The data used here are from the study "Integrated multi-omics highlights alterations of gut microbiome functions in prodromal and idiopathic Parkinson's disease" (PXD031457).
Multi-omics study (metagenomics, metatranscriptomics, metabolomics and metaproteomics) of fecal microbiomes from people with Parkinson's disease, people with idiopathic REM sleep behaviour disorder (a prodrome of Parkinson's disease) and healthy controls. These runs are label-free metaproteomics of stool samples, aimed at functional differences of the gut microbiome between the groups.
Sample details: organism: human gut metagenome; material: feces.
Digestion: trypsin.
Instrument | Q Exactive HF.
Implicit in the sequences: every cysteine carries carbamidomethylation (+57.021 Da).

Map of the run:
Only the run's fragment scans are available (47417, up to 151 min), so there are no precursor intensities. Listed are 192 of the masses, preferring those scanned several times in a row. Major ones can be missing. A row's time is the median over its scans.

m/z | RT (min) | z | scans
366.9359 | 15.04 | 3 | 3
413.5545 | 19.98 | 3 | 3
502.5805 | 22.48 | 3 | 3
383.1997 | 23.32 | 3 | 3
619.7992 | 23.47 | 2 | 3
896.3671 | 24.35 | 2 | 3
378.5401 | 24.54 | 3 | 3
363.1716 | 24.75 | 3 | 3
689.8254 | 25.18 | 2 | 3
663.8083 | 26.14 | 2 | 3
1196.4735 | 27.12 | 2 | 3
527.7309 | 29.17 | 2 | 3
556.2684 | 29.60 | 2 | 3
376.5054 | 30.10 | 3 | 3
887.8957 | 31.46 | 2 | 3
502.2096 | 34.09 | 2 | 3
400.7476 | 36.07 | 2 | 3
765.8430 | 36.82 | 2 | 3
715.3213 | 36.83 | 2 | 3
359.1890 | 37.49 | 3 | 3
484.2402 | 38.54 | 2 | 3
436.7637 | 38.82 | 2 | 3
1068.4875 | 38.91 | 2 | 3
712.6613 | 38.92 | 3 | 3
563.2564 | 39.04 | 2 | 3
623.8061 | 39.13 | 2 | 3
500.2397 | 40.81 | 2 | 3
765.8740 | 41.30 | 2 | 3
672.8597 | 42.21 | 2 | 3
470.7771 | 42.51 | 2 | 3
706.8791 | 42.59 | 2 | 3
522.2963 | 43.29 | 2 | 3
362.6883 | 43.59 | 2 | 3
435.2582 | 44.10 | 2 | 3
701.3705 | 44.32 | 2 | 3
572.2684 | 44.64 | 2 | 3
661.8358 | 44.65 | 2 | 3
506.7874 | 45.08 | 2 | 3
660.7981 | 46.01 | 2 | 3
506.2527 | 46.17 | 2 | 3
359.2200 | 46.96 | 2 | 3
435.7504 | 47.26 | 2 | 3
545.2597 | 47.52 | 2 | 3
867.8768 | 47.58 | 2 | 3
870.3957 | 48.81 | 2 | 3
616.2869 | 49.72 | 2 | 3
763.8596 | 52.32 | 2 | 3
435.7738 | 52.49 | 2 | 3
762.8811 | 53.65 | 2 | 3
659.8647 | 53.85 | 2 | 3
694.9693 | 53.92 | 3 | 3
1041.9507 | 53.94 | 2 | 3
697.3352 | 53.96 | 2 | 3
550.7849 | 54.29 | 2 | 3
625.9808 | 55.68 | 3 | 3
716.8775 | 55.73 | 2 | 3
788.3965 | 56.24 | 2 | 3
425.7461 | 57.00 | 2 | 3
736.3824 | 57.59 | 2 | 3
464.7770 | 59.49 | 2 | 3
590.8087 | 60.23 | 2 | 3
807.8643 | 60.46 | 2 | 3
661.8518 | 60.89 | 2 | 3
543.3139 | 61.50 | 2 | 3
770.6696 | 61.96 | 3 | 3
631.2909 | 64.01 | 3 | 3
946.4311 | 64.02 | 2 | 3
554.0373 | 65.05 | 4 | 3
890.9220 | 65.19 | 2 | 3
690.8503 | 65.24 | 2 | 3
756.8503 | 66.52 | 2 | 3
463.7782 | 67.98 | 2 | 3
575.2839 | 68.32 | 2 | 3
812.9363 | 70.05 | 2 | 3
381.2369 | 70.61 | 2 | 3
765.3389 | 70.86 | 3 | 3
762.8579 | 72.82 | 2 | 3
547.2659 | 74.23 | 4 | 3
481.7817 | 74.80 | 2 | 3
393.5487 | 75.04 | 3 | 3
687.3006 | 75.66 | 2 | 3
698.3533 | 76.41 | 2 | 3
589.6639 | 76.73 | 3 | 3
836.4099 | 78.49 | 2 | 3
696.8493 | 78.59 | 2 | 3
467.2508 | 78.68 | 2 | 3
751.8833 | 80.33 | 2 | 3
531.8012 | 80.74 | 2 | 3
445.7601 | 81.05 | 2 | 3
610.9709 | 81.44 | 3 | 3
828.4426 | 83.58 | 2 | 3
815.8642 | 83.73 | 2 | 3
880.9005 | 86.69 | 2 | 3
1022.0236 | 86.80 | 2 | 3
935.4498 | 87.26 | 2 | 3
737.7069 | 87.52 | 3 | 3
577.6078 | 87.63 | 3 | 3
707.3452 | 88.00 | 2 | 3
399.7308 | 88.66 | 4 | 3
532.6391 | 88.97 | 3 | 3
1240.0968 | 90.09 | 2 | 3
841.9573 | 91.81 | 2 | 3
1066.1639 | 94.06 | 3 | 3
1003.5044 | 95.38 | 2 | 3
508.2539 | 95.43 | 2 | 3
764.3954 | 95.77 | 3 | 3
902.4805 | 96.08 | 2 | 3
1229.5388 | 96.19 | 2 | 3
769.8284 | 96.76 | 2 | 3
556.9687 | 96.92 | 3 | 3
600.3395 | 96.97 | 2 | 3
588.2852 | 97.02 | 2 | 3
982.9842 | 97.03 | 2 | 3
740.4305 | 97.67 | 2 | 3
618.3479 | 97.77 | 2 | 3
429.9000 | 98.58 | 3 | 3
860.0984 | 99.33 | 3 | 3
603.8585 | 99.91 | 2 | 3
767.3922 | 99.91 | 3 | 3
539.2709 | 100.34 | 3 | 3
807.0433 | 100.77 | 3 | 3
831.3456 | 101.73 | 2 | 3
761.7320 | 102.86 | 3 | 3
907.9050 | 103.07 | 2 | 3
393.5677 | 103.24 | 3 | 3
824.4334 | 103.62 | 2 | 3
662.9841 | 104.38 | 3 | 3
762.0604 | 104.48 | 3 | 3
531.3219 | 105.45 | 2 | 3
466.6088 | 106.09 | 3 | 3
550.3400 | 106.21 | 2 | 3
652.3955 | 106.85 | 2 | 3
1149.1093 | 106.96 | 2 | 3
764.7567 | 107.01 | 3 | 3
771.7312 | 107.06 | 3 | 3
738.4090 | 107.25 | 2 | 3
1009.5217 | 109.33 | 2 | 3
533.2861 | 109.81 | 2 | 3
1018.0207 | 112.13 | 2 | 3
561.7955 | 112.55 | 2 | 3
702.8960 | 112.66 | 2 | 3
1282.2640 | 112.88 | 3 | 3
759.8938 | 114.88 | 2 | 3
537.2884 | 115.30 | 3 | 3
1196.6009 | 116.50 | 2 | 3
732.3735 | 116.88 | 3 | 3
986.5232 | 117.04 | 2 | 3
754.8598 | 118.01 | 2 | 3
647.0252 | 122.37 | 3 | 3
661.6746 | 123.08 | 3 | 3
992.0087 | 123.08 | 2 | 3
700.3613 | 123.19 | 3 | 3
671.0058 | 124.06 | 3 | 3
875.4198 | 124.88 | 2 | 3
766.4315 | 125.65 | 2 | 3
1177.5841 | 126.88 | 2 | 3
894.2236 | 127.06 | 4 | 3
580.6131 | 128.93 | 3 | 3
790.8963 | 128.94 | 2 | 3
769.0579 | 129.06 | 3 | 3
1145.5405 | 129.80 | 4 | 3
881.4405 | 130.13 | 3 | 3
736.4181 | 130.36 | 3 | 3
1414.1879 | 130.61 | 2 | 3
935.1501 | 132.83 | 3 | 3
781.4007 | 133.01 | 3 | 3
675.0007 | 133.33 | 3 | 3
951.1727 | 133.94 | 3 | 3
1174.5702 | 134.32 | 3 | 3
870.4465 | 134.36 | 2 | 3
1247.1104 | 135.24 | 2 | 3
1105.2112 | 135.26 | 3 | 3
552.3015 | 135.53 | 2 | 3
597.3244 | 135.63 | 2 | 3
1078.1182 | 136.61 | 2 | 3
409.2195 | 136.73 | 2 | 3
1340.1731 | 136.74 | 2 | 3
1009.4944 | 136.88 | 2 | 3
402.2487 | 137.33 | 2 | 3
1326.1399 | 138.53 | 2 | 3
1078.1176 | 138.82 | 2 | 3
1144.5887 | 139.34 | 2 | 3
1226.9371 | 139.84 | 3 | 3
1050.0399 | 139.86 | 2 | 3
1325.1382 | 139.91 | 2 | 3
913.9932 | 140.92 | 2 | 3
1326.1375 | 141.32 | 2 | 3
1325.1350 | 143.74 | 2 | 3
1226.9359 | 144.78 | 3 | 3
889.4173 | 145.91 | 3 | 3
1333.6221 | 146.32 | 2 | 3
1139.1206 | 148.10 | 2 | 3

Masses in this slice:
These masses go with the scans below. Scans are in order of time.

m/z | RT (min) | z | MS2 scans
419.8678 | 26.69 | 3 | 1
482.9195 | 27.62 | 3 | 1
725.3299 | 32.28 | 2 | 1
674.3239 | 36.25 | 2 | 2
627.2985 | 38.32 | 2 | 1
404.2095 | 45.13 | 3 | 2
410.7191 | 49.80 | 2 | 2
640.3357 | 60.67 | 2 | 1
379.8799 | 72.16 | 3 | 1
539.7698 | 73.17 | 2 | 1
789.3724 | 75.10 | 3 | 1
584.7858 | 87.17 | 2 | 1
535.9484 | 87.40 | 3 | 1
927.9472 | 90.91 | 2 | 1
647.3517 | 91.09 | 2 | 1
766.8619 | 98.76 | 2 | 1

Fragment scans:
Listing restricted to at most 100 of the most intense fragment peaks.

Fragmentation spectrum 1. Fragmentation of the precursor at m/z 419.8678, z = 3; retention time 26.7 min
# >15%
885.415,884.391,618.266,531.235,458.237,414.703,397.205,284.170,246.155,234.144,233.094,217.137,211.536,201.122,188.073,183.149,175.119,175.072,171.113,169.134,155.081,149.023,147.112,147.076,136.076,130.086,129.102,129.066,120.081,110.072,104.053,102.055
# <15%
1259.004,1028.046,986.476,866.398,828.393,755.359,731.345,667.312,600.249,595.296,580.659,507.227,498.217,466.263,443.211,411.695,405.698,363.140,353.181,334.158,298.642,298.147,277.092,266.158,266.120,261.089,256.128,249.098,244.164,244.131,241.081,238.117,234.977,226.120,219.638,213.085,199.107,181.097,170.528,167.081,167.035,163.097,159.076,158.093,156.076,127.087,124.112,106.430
Fragment assignments: {"y1": 147.112, "y2": 284.170, "y4": 531.235, "y4^2": 266.120, "y5": 618.266, "y6": 731.345, "y7": 828.393, "y7^2": 414.703, "y8": 885.415, "y8^2": 443.211, "y9": 986.476, "b2": 175.072, "y1-H2O": 129.102, "y1-NH3": 130.086, "y2-H2O": 266.158, "y5-H2O": 600.249, "y7-H2O^2": 405.698, "a2": 147.076, "a3": 244.131, "int(PTG-H2O)": 238.117, "int(PTG)": 256.128, "int(PTGP)": 353.181, "int(PTGPL)": 466.263, "H immonium": 110.072}
Shortlist:
- SSPTGPLSSCHK - firm, 99%

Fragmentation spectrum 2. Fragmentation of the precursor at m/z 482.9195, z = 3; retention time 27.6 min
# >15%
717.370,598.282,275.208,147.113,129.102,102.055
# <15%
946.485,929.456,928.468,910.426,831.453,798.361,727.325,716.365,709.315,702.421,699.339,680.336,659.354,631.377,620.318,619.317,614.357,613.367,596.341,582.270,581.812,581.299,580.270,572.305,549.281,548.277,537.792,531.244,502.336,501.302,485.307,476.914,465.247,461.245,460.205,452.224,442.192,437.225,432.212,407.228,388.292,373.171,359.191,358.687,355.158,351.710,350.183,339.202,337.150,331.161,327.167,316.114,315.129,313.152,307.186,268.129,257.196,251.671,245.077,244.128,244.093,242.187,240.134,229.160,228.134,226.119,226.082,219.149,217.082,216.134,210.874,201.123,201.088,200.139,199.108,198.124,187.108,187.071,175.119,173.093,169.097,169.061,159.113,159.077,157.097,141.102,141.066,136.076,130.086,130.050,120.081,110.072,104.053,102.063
Fragment assignments: {"y1": 147.113, "y2": 275.208, "y3": 388.292, "y4": 502.336, "y4^2": 251.671, "y5": 631.377, "y6": 702.421, "y6^2": 351.710, "y7": 831.453, "y8": 946.485, "y9^2": 537.792, "y12^2": 659.354, "b2": 187.071, "b4": 373.171, "y1-H2O": 129.102, "y1-NH3": 130.086, "y2-H2O": 257.196, "y4-NH3": 485.307, "y5-H2O": 613.367, "y5-NH3": 614.357, "y5-H2O^2": 307.186, "y7-H2O^2": 407.228, "y8-H2O": 928.468, "y8-NH3": 929.456, "y10-H2O^2": 572.305, "b2-H2O": 169.061, "b3-H2O": 268.129, "b4-H2O": 355.158, "b6-H2O": 598.282, "b7-H2O": 727.325, "b8-H2O": 798.361, "a1": 102.055, "a2": 159.077, "precursor-H2O^3": 476.914, "int(GVS-H2O)": 226.119, "int(GVS)": 244.128, "int(SKD-H2O)": 313.152, "int(AEN)": 315.129, "int(DEA)": 316.114, "int(SKD)": 331.161, "int(SKDE)": 460.205}
Shortlist:
- EGVSKDEAENLKK - firm, 99%

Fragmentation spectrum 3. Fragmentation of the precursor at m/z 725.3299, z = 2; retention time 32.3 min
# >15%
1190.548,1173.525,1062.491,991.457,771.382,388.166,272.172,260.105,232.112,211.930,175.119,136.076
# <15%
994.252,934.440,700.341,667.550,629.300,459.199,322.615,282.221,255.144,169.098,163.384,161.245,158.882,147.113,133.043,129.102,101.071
Fragment assignments: {"y1": 175.119, "y2": 272.172, "y6": 629.300, "y7": 700.341, "y8": 771.382, "y9": 934.440, "y10": 991.457, "y11": 1062.491, "y12": 1190.548, "b2": 260.105, "b3": 388.166, "b4": 459.199, "y2-NH3": 255.144, "y12-NH3": 1173.525, "a1": 133.043, "a2": 232.112, "Q immonium": 101.071, "Y immonium": 136.076}
Shortlist:
- CVQAGYAAGNGEPR - firm, 99%

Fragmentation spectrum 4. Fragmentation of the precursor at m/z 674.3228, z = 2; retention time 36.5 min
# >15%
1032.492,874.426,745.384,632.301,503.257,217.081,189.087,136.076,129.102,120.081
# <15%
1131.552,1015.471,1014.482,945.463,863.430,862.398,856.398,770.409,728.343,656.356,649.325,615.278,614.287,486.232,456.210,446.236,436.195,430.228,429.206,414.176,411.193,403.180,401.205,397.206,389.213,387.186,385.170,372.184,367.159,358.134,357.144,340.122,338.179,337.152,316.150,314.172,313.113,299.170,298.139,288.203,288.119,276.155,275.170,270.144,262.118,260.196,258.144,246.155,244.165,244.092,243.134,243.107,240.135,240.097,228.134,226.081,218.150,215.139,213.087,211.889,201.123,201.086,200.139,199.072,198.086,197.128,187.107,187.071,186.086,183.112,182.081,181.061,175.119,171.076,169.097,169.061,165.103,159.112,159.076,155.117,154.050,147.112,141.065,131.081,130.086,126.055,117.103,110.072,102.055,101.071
Fragment assignments: {"y1": 147.112, "y2": 275.170, "y3": 389.213, "y4": 446.236, "y5": 503.257, "y6": 632.301, "y7": 745.384, "y8": 874.426, "y9": 945.463, "y10": 1032.492, "y11": 1131.552, "b2": 217.081, "b3": 316.150, "b4": 403.180, "y1-H2O": 129.102, "y1-NH3": 130.086, "y2-NH3": 258.144, "y3-NH3": 372.184, "y4-NH3": 429.206, "y5-NH3": 486.232, "y6-H2O": 614.287, "y6-NH3": 615.278, "y10-H2O": 1014.482, "y10-NH3": 1015.471, "b2-H2O": 199.072, "b3-H2O": 298.139, "b4-H2O": 385.170, "b5-H2O": 456.210, "a2": 189.087, "int(SA-CO)": 131.081, "int(SA-H2O)": 141.065, "int(SA)": 159.076, "int(VS-CO)": 159.112, "int(EG-H2O)": 169.061, "int(VS-H2O)": 169.097, "int(EG)": 187.071, "int(VS)": 187.107, "int(AE)": 201.086, "int(EI-CO)": 215.139, "int(EGG-H2O)": 226.081, "int(NQ)": 243.107, "int(EI)": 243.134, "int(EGG)": 244.092, "int(SAE)": 288.119, "int(AEI)": 314.172, "int(EGGN)": 358.134, "int(EVSA)": 387.186, "int(SAEI)": 401.205, "Q immonium": 101.071, "E immonium": 102.055}
Shortlist:
- SEVSAEIEGGNQK - firm, 99%

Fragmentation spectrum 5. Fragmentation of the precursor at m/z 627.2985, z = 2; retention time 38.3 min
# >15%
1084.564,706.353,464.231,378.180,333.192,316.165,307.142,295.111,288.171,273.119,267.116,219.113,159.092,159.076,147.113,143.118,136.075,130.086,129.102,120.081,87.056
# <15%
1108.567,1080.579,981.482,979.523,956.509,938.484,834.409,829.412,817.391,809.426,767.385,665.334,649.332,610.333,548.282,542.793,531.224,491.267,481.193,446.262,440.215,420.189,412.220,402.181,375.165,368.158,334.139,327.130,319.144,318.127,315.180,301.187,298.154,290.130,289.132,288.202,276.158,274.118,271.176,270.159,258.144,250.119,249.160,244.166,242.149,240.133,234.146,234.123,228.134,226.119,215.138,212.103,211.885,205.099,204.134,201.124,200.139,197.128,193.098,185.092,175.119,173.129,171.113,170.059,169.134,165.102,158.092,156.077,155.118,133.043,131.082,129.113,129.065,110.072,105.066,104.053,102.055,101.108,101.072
Fragment assignments: {"y1": 147.113, "y2": 307.142, "y3": 378.180, "y4": 491.267, "y5": 548.282, "y6": 649.332, "y7": 706.353, "y8": 834.409, "y9": 981.482, "b2": 159.076, "b3": 273.119, "b4": 420.189, "y1-H2O": 129.102, "y1-NH3": 130.086, "y2-H2O": 289.132, "y6-H2O^2": 316.165, "y8-NH3": 817.391, "b4-H2O": 402.181, "b5-NH3": 531.224, "a2": 131.082, "int(GIA)": 242.149, "N immonium": 87.056, "Q immonium": 101.072, "K immonium": 101.108, "F immonium": 120.081, "C(cam) immonium": 133.043}
Shortlist:
- TGNFQGTGIACK - firm, 99%

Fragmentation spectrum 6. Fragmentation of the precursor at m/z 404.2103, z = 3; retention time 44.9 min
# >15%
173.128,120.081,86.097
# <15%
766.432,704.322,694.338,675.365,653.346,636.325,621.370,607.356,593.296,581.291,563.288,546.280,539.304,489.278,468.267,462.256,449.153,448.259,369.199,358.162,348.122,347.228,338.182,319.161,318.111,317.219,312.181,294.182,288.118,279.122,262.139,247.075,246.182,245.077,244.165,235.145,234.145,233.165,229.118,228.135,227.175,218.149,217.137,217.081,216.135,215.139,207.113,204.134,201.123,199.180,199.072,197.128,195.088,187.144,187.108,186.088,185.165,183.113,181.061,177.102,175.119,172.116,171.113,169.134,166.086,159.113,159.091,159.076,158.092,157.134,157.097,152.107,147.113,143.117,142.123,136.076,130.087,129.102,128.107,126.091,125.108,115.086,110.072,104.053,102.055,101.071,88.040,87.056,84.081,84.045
Fragment assignments: {"y1": 175.119, "y2": 312.181, "y3": 369.199, "y4": 468.267, "y5": 539.304, "y6": 653.346, "y7": 766.432, "b2": 201.123, "y1-NH3": 158.092, "y6-NH3": 636.325, "b2-H2O": 183.113, "a2": 173.128, "int(VG-CO)": 129.102, "int(AV-CO)": 143.117, "int(VG)": 157.097, "int(AV)": 171.113, "int(NA)": 186.088, "int(GH)": 195.088, "int(DE-CO)": 217.081, "int(IN)": 228.135, "int(LD)": 229.118, "int(DE)": 245.077, "int(LDE)": 358.162, "E-H2O immonium": 84.045, "L/I immonium": 86.097, "N immonium": 87.056, "D immonium": 88.040, "E immonium": 102.055, "H immonium": 110.072}
Shortlist:
- SLDEINAVGHR - firm, 99%

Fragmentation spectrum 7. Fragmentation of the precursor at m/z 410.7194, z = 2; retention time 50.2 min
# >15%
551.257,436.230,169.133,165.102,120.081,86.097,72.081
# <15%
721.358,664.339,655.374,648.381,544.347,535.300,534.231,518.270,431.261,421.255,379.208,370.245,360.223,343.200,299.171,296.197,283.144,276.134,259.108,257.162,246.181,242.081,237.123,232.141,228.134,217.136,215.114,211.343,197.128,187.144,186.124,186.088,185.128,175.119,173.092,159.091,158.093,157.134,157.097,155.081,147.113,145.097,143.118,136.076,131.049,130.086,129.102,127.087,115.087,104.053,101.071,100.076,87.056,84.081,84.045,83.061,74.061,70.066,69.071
Fragment assignments: no ion series assigned
Shortlist: unidentified

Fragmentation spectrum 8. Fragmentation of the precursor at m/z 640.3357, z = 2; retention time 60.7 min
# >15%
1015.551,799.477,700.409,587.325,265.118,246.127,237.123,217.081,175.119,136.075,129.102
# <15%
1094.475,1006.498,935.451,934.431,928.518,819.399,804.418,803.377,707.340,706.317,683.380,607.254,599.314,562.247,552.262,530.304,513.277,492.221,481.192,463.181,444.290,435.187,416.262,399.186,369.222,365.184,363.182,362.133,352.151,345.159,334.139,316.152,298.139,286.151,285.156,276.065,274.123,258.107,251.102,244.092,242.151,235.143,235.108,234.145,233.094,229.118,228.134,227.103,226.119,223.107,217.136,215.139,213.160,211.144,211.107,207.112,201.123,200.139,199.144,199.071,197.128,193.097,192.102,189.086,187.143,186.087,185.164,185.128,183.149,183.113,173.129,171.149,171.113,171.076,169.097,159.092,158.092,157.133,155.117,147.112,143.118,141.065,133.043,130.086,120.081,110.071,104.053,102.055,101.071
Fragment assignments: {"y1": 175.119, "y3": 416.262, "y4": 530.304, "y5": 587.325, "y6": 700.409, "y7": 799.477, "y8": 928.518, "y9": 1015.551, "b2": 265.118, "b3": 352.151, "b4": 481.192, "y1-NH3": 158.092, "y2-NH3": 286.151, "y4-NH3": 513.277, "y6-NH3": 683.380, "b3-H2O": 334.139, "b4-H2O": 463.181, "b5-H2O": 562.247, "a2": 237.123, "int(IG-CO)": 143.118, "int(IG)": 171.113, "int(VI-CO)": 185.164, "int(SE-CO)": 189.086, "int(SE-H2O)": 199.071, "int(NI-CO)": 200.139, "int(EV-CO)": 201.123, "int(EV-H2O)": 211.107, "int(VI)": 213.160, "int(SE)": 217.081, "int(YS-CO)": 223.107, "int(NI)": 228.134, "int(EV)": 229.118, "int(YS-H2O)": 233.094, "int(IQ)": 242.151, "int(YS)": 251.102, "int(IGN)": 285.156, "int(SEV-H2O)": 298.139, "int(SEV)": 316.152, "Q immonium": 101.071, "E immonium": 102.055, "Y immonium": 136.075}
Shortlist:
- TYSEVIGNIQR - firm, 99%
Probable co-eluting peptide: IACDLVDEGMR, charge 2, m/z 639.79; its peaks: b2 185.128, b3 345.159, y3 363.182, y4 492.221, y6 706.317, y7 819.399, y8 934.431

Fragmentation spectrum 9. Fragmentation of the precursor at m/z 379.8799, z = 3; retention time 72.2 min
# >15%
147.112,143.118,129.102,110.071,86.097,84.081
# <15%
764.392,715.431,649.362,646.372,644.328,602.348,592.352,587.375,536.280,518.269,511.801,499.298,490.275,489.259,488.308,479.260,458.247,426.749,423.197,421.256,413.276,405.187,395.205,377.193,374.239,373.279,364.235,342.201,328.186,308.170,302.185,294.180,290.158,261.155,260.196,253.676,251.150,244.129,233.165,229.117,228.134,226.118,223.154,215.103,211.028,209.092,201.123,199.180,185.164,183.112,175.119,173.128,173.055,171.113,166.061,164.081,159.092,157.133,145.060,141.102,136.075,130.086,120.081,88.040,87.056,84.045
Fragment assignments: {"y1": 147.112, "y2": 261.155, "y3": 374.239, "y5": 602.348, "y6": 715.431, "y7^2": 426.749, "y9^2": 511.801, "b2": 173.055, "b4": 423.197, "b5": 536.280, "b6": 649.362, "b7": 764.392, "y1-H2O": 129.102, "y1-NH3": 130.086, "y2-NH3": 244.129, "b4-H2O": 405.187, "b5-H2O": 518.269, "a1": 88.040, "a2": 145.060, "a4": 395.205, "int(GI-CO)": 143.118, "int(GI)": 171.113, "int(ID-CO)": 201.123, "int(IH-CO)": 223.154, "int(LN)": 228.134, "int(ID)": 229.117, "int(IH)": 251.150, "int(GIH)": 308.170, "int(IID)": 342.201, "int(IHI)": 364.235, "int(GIHI)": 421.256, "int(HIID)": 479.260, "K-NH3 immonium": 84.081, "L/I immonium": 86.097, "N immonium": 87.056, "H immonium": 110.071}
Shortlist:
- N(deam)GIHIIDLNK - firm, 99%

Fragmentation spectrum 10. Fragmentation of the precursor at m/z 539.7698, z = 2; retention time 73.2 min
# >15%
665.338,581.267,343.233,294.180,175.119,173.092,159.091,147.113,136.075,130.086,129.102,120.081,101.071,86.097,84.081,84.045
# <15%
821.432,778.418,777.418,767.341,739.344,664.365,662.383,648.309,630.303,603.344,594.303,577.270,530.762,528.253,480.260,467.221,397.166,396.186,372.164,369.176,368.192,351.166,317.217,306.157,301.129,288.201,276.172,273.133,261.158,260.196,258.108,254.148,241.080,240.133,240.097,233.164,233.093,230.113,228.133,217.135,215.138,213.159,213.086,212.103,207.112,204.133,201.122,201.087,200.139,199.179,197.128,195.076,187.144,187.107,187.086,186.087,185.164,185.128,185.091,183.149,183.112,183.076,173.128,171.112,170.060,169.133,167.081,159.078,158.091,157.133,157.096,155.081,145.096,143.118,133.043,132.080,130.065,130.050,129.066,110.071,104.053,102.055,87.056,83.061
Fragment assignments: {"y1": 147.113, "y2": 294.180, "y3": 480.260, "y4": 594.303, "y5": 665.338, "y7": 821.432, "b2": 258.108, "y1-H2O": 129.102, "y1-NH3": 130.086, "y2-H2O": 276.172, "y4-NH3": 577.270, "y5-NH3": 648.309, "b2-H2O": 240.097, "b2-NH3": 241.080, "b4-H2O": 396.186, "b4-NH3": 397.166, "b5-H2O": 467.221, "b6-H2O": 581.267, "b7-H2O": 767.341, "a1": 101.071, "a2": 230.113, "precursor-H2O^2": 530.762, "int(GVA)": 228.133, "int(ANW)": 372.164, "E-H2O immonium": 84.045, "K-NH3 immonium": 84.081, "N immonium": 87.056, "E immonium": 102.055, "F immonium": 120.081, "W immonium": 159.091}
Shortlist:
- QEGVANWFK - firm, 99%

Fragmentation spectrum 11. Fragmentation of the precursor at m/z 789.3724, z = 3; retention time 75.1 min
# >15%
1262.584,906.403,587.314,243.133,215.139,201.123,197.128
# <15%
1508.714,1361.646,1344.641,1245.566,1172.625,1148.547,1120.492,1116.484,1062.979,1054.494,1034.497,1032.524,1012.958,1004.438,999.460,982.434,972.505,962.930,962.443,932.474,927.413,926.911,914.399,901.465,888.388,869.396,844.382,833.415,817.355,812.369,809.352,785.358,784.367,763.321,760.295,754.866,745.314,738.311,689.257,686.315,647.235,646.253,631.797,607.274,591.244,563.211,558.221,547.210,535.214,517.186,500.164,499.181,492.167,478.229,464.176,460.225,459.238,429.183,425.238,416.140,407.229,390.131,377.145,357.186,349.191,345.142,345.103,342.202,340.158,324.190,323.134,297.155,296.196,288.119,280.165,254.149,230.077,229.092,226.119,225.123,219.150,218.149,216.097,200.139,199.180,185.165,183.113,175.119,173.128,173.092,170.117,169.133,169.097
Fragment assignments: {"y2": 218.149, "y3": 349.191, "y4": 478.229, "y5": 607.274, "y6": 738.311, "y7": 809.352, "y8": 906.403, "y9": 1034.497, "y10": 1148.547, "y11": 1262.584, "y11^2": 631.797, "y12": 1361.646, "y13": 1508.714, "y13^2": 754.866, "y14^2": 812.369, "y15^2": 869.396, "y16^2": 926.911, "y17^2": 962.443, "y18^2": 1012.958, "b2": 243.133, "b3": 342.202, "y2-H2O": 200.139, "y2-NH3": 201.123, "y4-H2O": 460.225, "y8-H2O": 888.388, "y11-NH3": 1245.566, "y12-NH3": 1344.641, "y18-NH3^2": 1004.438, "b2-H2O": 225.123, "b3-H2O": 324.190, "b4-H2O": 425.238, "a2": 215.139, "int(PA)": 169.097, "int(TA)": 173.092, "int(NN)": 229.092, "int(DN)": 230.077, "int(TAD)": 288.119, "int(DND)": 345.103, "int(NNK)": 357.186, "int(NDF)": 377.145, "int(MEE)": 390.131, "int(ADND)": 416.140, "int(PAMEE)": 558.221, "int(PAMEEM)": 689.257, "y2+i": 219.150, "y16^2+i": 927.413}
Shortlist:
- EIVTADNDFVNNKPAMEEMAK - firm, 99%

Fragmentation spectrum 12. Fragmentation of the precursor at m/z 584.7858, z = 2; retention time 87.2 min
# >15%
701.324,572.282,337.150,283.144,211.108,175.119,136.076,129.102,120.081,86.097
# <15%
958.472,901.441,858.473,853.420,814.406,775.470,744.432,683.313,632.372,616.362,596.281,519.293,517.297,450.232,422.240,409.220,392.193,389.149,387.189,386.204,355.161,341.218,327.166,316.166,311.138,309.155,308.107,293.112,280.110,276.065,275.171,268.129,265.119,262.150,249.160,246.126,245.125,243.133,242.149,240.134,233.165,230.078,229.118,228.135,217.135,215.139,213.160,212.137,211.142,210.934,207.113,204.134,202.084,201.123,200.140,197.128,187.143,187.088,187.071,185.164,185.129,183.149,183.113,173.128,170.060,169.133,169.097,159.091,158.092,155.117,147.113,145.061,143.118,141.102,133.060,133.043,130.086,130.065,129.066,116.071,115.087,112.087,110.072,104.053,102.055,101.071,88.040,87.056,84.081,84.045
Fragment assignments: no ion series assigned
Shortlist: no confident match

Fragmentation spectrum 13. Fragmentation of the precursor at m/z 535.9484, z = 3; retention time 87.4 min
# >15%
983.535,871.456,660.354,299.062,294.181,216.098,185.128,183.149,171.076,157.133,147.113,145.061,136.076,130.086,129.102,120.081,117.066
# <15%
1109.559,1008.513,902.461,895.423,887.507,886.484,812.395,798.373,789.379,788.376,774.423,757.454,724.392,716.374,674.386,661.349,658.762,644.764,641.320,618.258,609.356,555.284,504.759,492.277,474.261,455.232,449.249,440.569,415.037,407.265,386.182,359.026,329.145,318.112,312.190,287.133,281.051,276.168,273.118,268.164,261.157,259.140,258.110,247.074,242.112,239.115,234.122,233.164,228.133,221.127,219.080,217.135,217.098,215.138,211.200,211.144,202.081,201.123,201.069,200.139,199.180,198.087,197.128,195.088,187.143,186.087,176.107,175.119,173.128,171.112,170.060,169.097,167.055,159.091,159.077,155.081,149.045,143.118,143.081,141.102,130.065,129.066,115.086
Fragment assignments: {"y1": 147.113, "y2": 294.181, "y3": 407.265, "y5": 609.356, "y6": 724.392, "y7": 871.456, "y8": 1008.513, "y8^2": 504.759, "y9": 1109.559, "y9^2": 555.284, "y11^2": 660.354, "b2": 145.061, "b3": 216.098, "b4": 287.133, "y1-H2O": 129.102, "y1-NH3": 130.086, "b3-H2O": 198.087, "a2": 117.066, "a4": 259.140, "int(PIT)": 312.190, "int(THF)": 386.182, "int(PITH)": 449.249, "F immonium": 120.081}
Shortlist:
- SGAAPITHFDTTLFK - firm, 99%

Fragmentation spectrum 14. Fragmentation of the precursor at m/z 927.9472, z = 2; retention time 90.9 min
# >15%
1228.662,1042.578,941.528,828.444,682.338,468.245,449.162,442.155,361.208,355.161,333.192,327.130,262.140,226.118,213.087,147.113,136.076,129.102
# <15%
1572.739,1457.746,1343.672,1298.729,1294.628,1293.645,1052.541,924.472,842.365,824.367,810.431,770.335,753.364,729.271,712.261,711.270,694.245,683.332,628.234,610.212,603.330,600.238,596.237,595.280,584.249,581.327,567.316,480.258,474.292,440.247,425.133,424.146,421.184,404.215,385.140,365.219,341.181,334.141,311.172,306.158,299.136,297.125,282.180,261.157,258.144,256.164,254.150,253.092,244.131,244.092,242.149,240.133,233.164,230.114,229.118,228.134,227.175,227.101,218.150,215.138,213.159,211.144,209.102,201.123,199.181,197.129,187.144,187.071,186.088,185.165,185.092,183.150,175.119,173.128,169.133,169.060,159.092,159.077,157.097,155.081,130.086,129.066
Fragment assignments: {"y1": 147.113, "y2": 262.140, "y3": 361.208, "y4": 474.292, "y5": 603.330, "y7": 828.444, "y8": 941.528, "y9": 1042.578, "y10": 1228.662, "y11": 1343.672, "y13": 1572.739, "b2": 186.088, "y1-H2O": 129.102, "y1-NH3": 130.086, "y2-H2O": 244.131, "y7-H2O": 810.431, "b2-NH3": 169.060, "b6-NH3": 610.212, "int(NPD)": 327.130, "int(PQE)": 355.161, "int(TLPQ)": 440.247, "int(PDND)": 442.155, "int(LPQE)": 468.245, "int(PQEIV)": 567.316, "int(PDNDW)": 628.234, "int(PQEIVD)": 682.338, "W immonium": 159.092}
Shortlist:
- ANPDNDWTLPQEIVDK - firm, 99%

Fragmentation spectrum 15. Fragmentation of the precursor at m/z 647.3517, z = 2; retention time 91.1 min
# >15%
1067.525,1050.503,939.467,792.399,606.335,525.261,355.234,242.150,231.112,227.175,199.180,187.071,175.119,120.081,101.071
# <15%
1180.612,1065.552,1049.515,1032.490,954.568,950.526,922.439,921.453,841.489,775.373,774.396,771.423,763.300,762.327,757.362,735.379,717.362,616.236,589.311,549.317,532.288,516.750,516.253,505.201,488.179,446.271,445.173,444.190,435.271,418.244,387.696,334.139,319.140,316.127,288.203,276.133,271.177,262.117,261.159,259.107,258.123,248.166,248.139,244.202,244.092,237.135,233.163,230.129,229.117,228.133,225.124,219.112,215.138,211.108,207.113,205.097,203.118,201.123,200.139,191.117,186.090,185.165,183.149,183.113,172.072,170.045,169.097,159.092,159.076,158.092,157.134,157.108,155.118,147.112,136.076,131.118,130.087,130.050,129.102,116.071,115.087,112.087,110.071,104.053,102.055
Fragment assignments: {"y1": 175.119, "y2": 288.203, "y3": 435.271, "y4": 549.317, "y5": 606.335, "y6": 735.379, "y7": 792.399, "y8": 939.467, "y9": 1067.525, "y10": 1180.612, "b2": 227.175, "b3": 355.234, "y1-H2O": 157.108, "y1-NH3": 158.092, "y2-NH3": 271.177, "y3-NH3": 418.244, "y4-NH3": 532.288, "y5-NH3": 589.311, "y6-H2O": 717.362, "y7-H2O": 774.396, "y7-NH3": 775.373, "y7-H2O^2": 387.696, "y8-H2O": 921.453, "y8-NH3": 922.439, "y9-H2O": 1049.515, "y9-NH3": 1050.503, "y9-H2O^2": 525.261, "a2": 199.180, "int(GE-CO)": 159.076, "int(GN)": 172.072, "int(GE)": 187.071, "int(FG)": 205.097, "int(FL-CO)": 233.163, "int(IQ)": 242.150, "int(GEG)": 244.092, "int(QF-CO)": 248.139, "int(FL)": 261.159, "int(NF)": 262.117, "int(QF)": 276.133, "int(FGE-H2O)": 316.127, "int(GNF)": 319.140, "int(FGE)": 334.139, "Q immonium": 101.071, "E immonium": 102.055, "R-NH3 immonium": 112.087, "F immonium": 120.081}
Shortlist:
- IIQFGEGNFLR - firm, 99%

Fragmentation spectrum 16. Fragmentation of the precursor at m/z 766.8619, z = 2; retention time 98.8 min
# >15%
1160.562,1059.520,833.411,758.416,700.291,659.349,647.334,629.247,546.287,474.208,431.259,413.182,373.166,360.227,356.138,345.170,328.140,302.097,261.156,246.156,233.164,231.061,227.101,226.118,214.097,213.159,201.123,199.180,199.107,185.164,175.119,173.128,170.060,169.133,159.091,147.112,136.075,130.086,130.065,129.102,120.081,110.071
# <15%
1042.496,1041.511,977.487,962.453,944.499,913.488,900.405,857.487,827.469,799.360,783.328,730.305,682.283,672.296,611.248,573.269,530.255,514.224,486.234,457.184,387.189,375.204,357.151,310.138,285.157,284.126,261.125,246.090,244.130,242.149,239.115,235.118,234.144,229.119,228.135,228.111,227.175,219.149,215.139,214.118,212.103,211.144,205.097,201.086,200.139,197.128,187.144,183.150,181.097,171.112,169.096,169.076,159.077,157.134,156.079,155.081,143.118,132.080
Fragment assignments: {"y1": 147.112, "y2": 261.156, "y3": 360.227, "y4": 431.259, "y5": 546.287, "y6": 647.334, "y7": 833.411, "y8": 962.453, "y9": 1059.520, "y9^2": 530.255, "y10": 1160.562, "b2": 373.166, "b3": 474.208, "y1-H2O": 129.102, "y1-NH3": 130.086, "y2-NH3": 244.130, "y9-H2O": 1041.511, "y9-NH3": 1042.496, "a2": 345.170, "int(AVN)": 285.157, "int(TDAV)": 387.189, "int(PEW)": 413.182, "int(PEWTDA)": 700.291, "W immonium": 159.091}
Shortlist:
- WWTPEWTDAVNK - firm, 99%

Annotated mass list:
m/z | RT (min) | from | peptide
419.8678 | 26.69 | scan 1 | SSPTGPLSSCHK
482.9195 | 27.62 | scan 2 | EGVSKDEAENLKK
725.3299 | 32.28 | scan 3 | CVQAGYAAGNGEPR
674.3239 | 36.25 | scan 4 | SEVSAEIEGGNQK
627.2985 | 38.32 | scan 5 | TGNFQGTGIACK
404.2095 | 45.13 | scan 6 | SLDEINAVGHR
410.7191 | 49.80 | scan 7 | unknown
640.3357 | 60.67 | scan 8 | TYSEVIGNIQR
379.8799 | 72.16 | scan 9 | N(deam)GIHIIDLNK
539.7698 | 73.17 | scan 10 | QEGVANWFK
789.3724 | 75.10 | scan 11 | EIVTADNDFVNNKPAMEEMAK
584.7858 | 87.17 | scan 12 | unknown
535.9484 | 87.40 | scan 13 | SGAAPITHFDTTLFK
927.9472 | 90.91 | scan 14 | ANPDNDWTLPQEIVDK
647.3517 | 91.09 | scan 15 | IIQFGEGNFLR
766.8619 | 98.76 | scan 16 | WWTPEWTDAVNK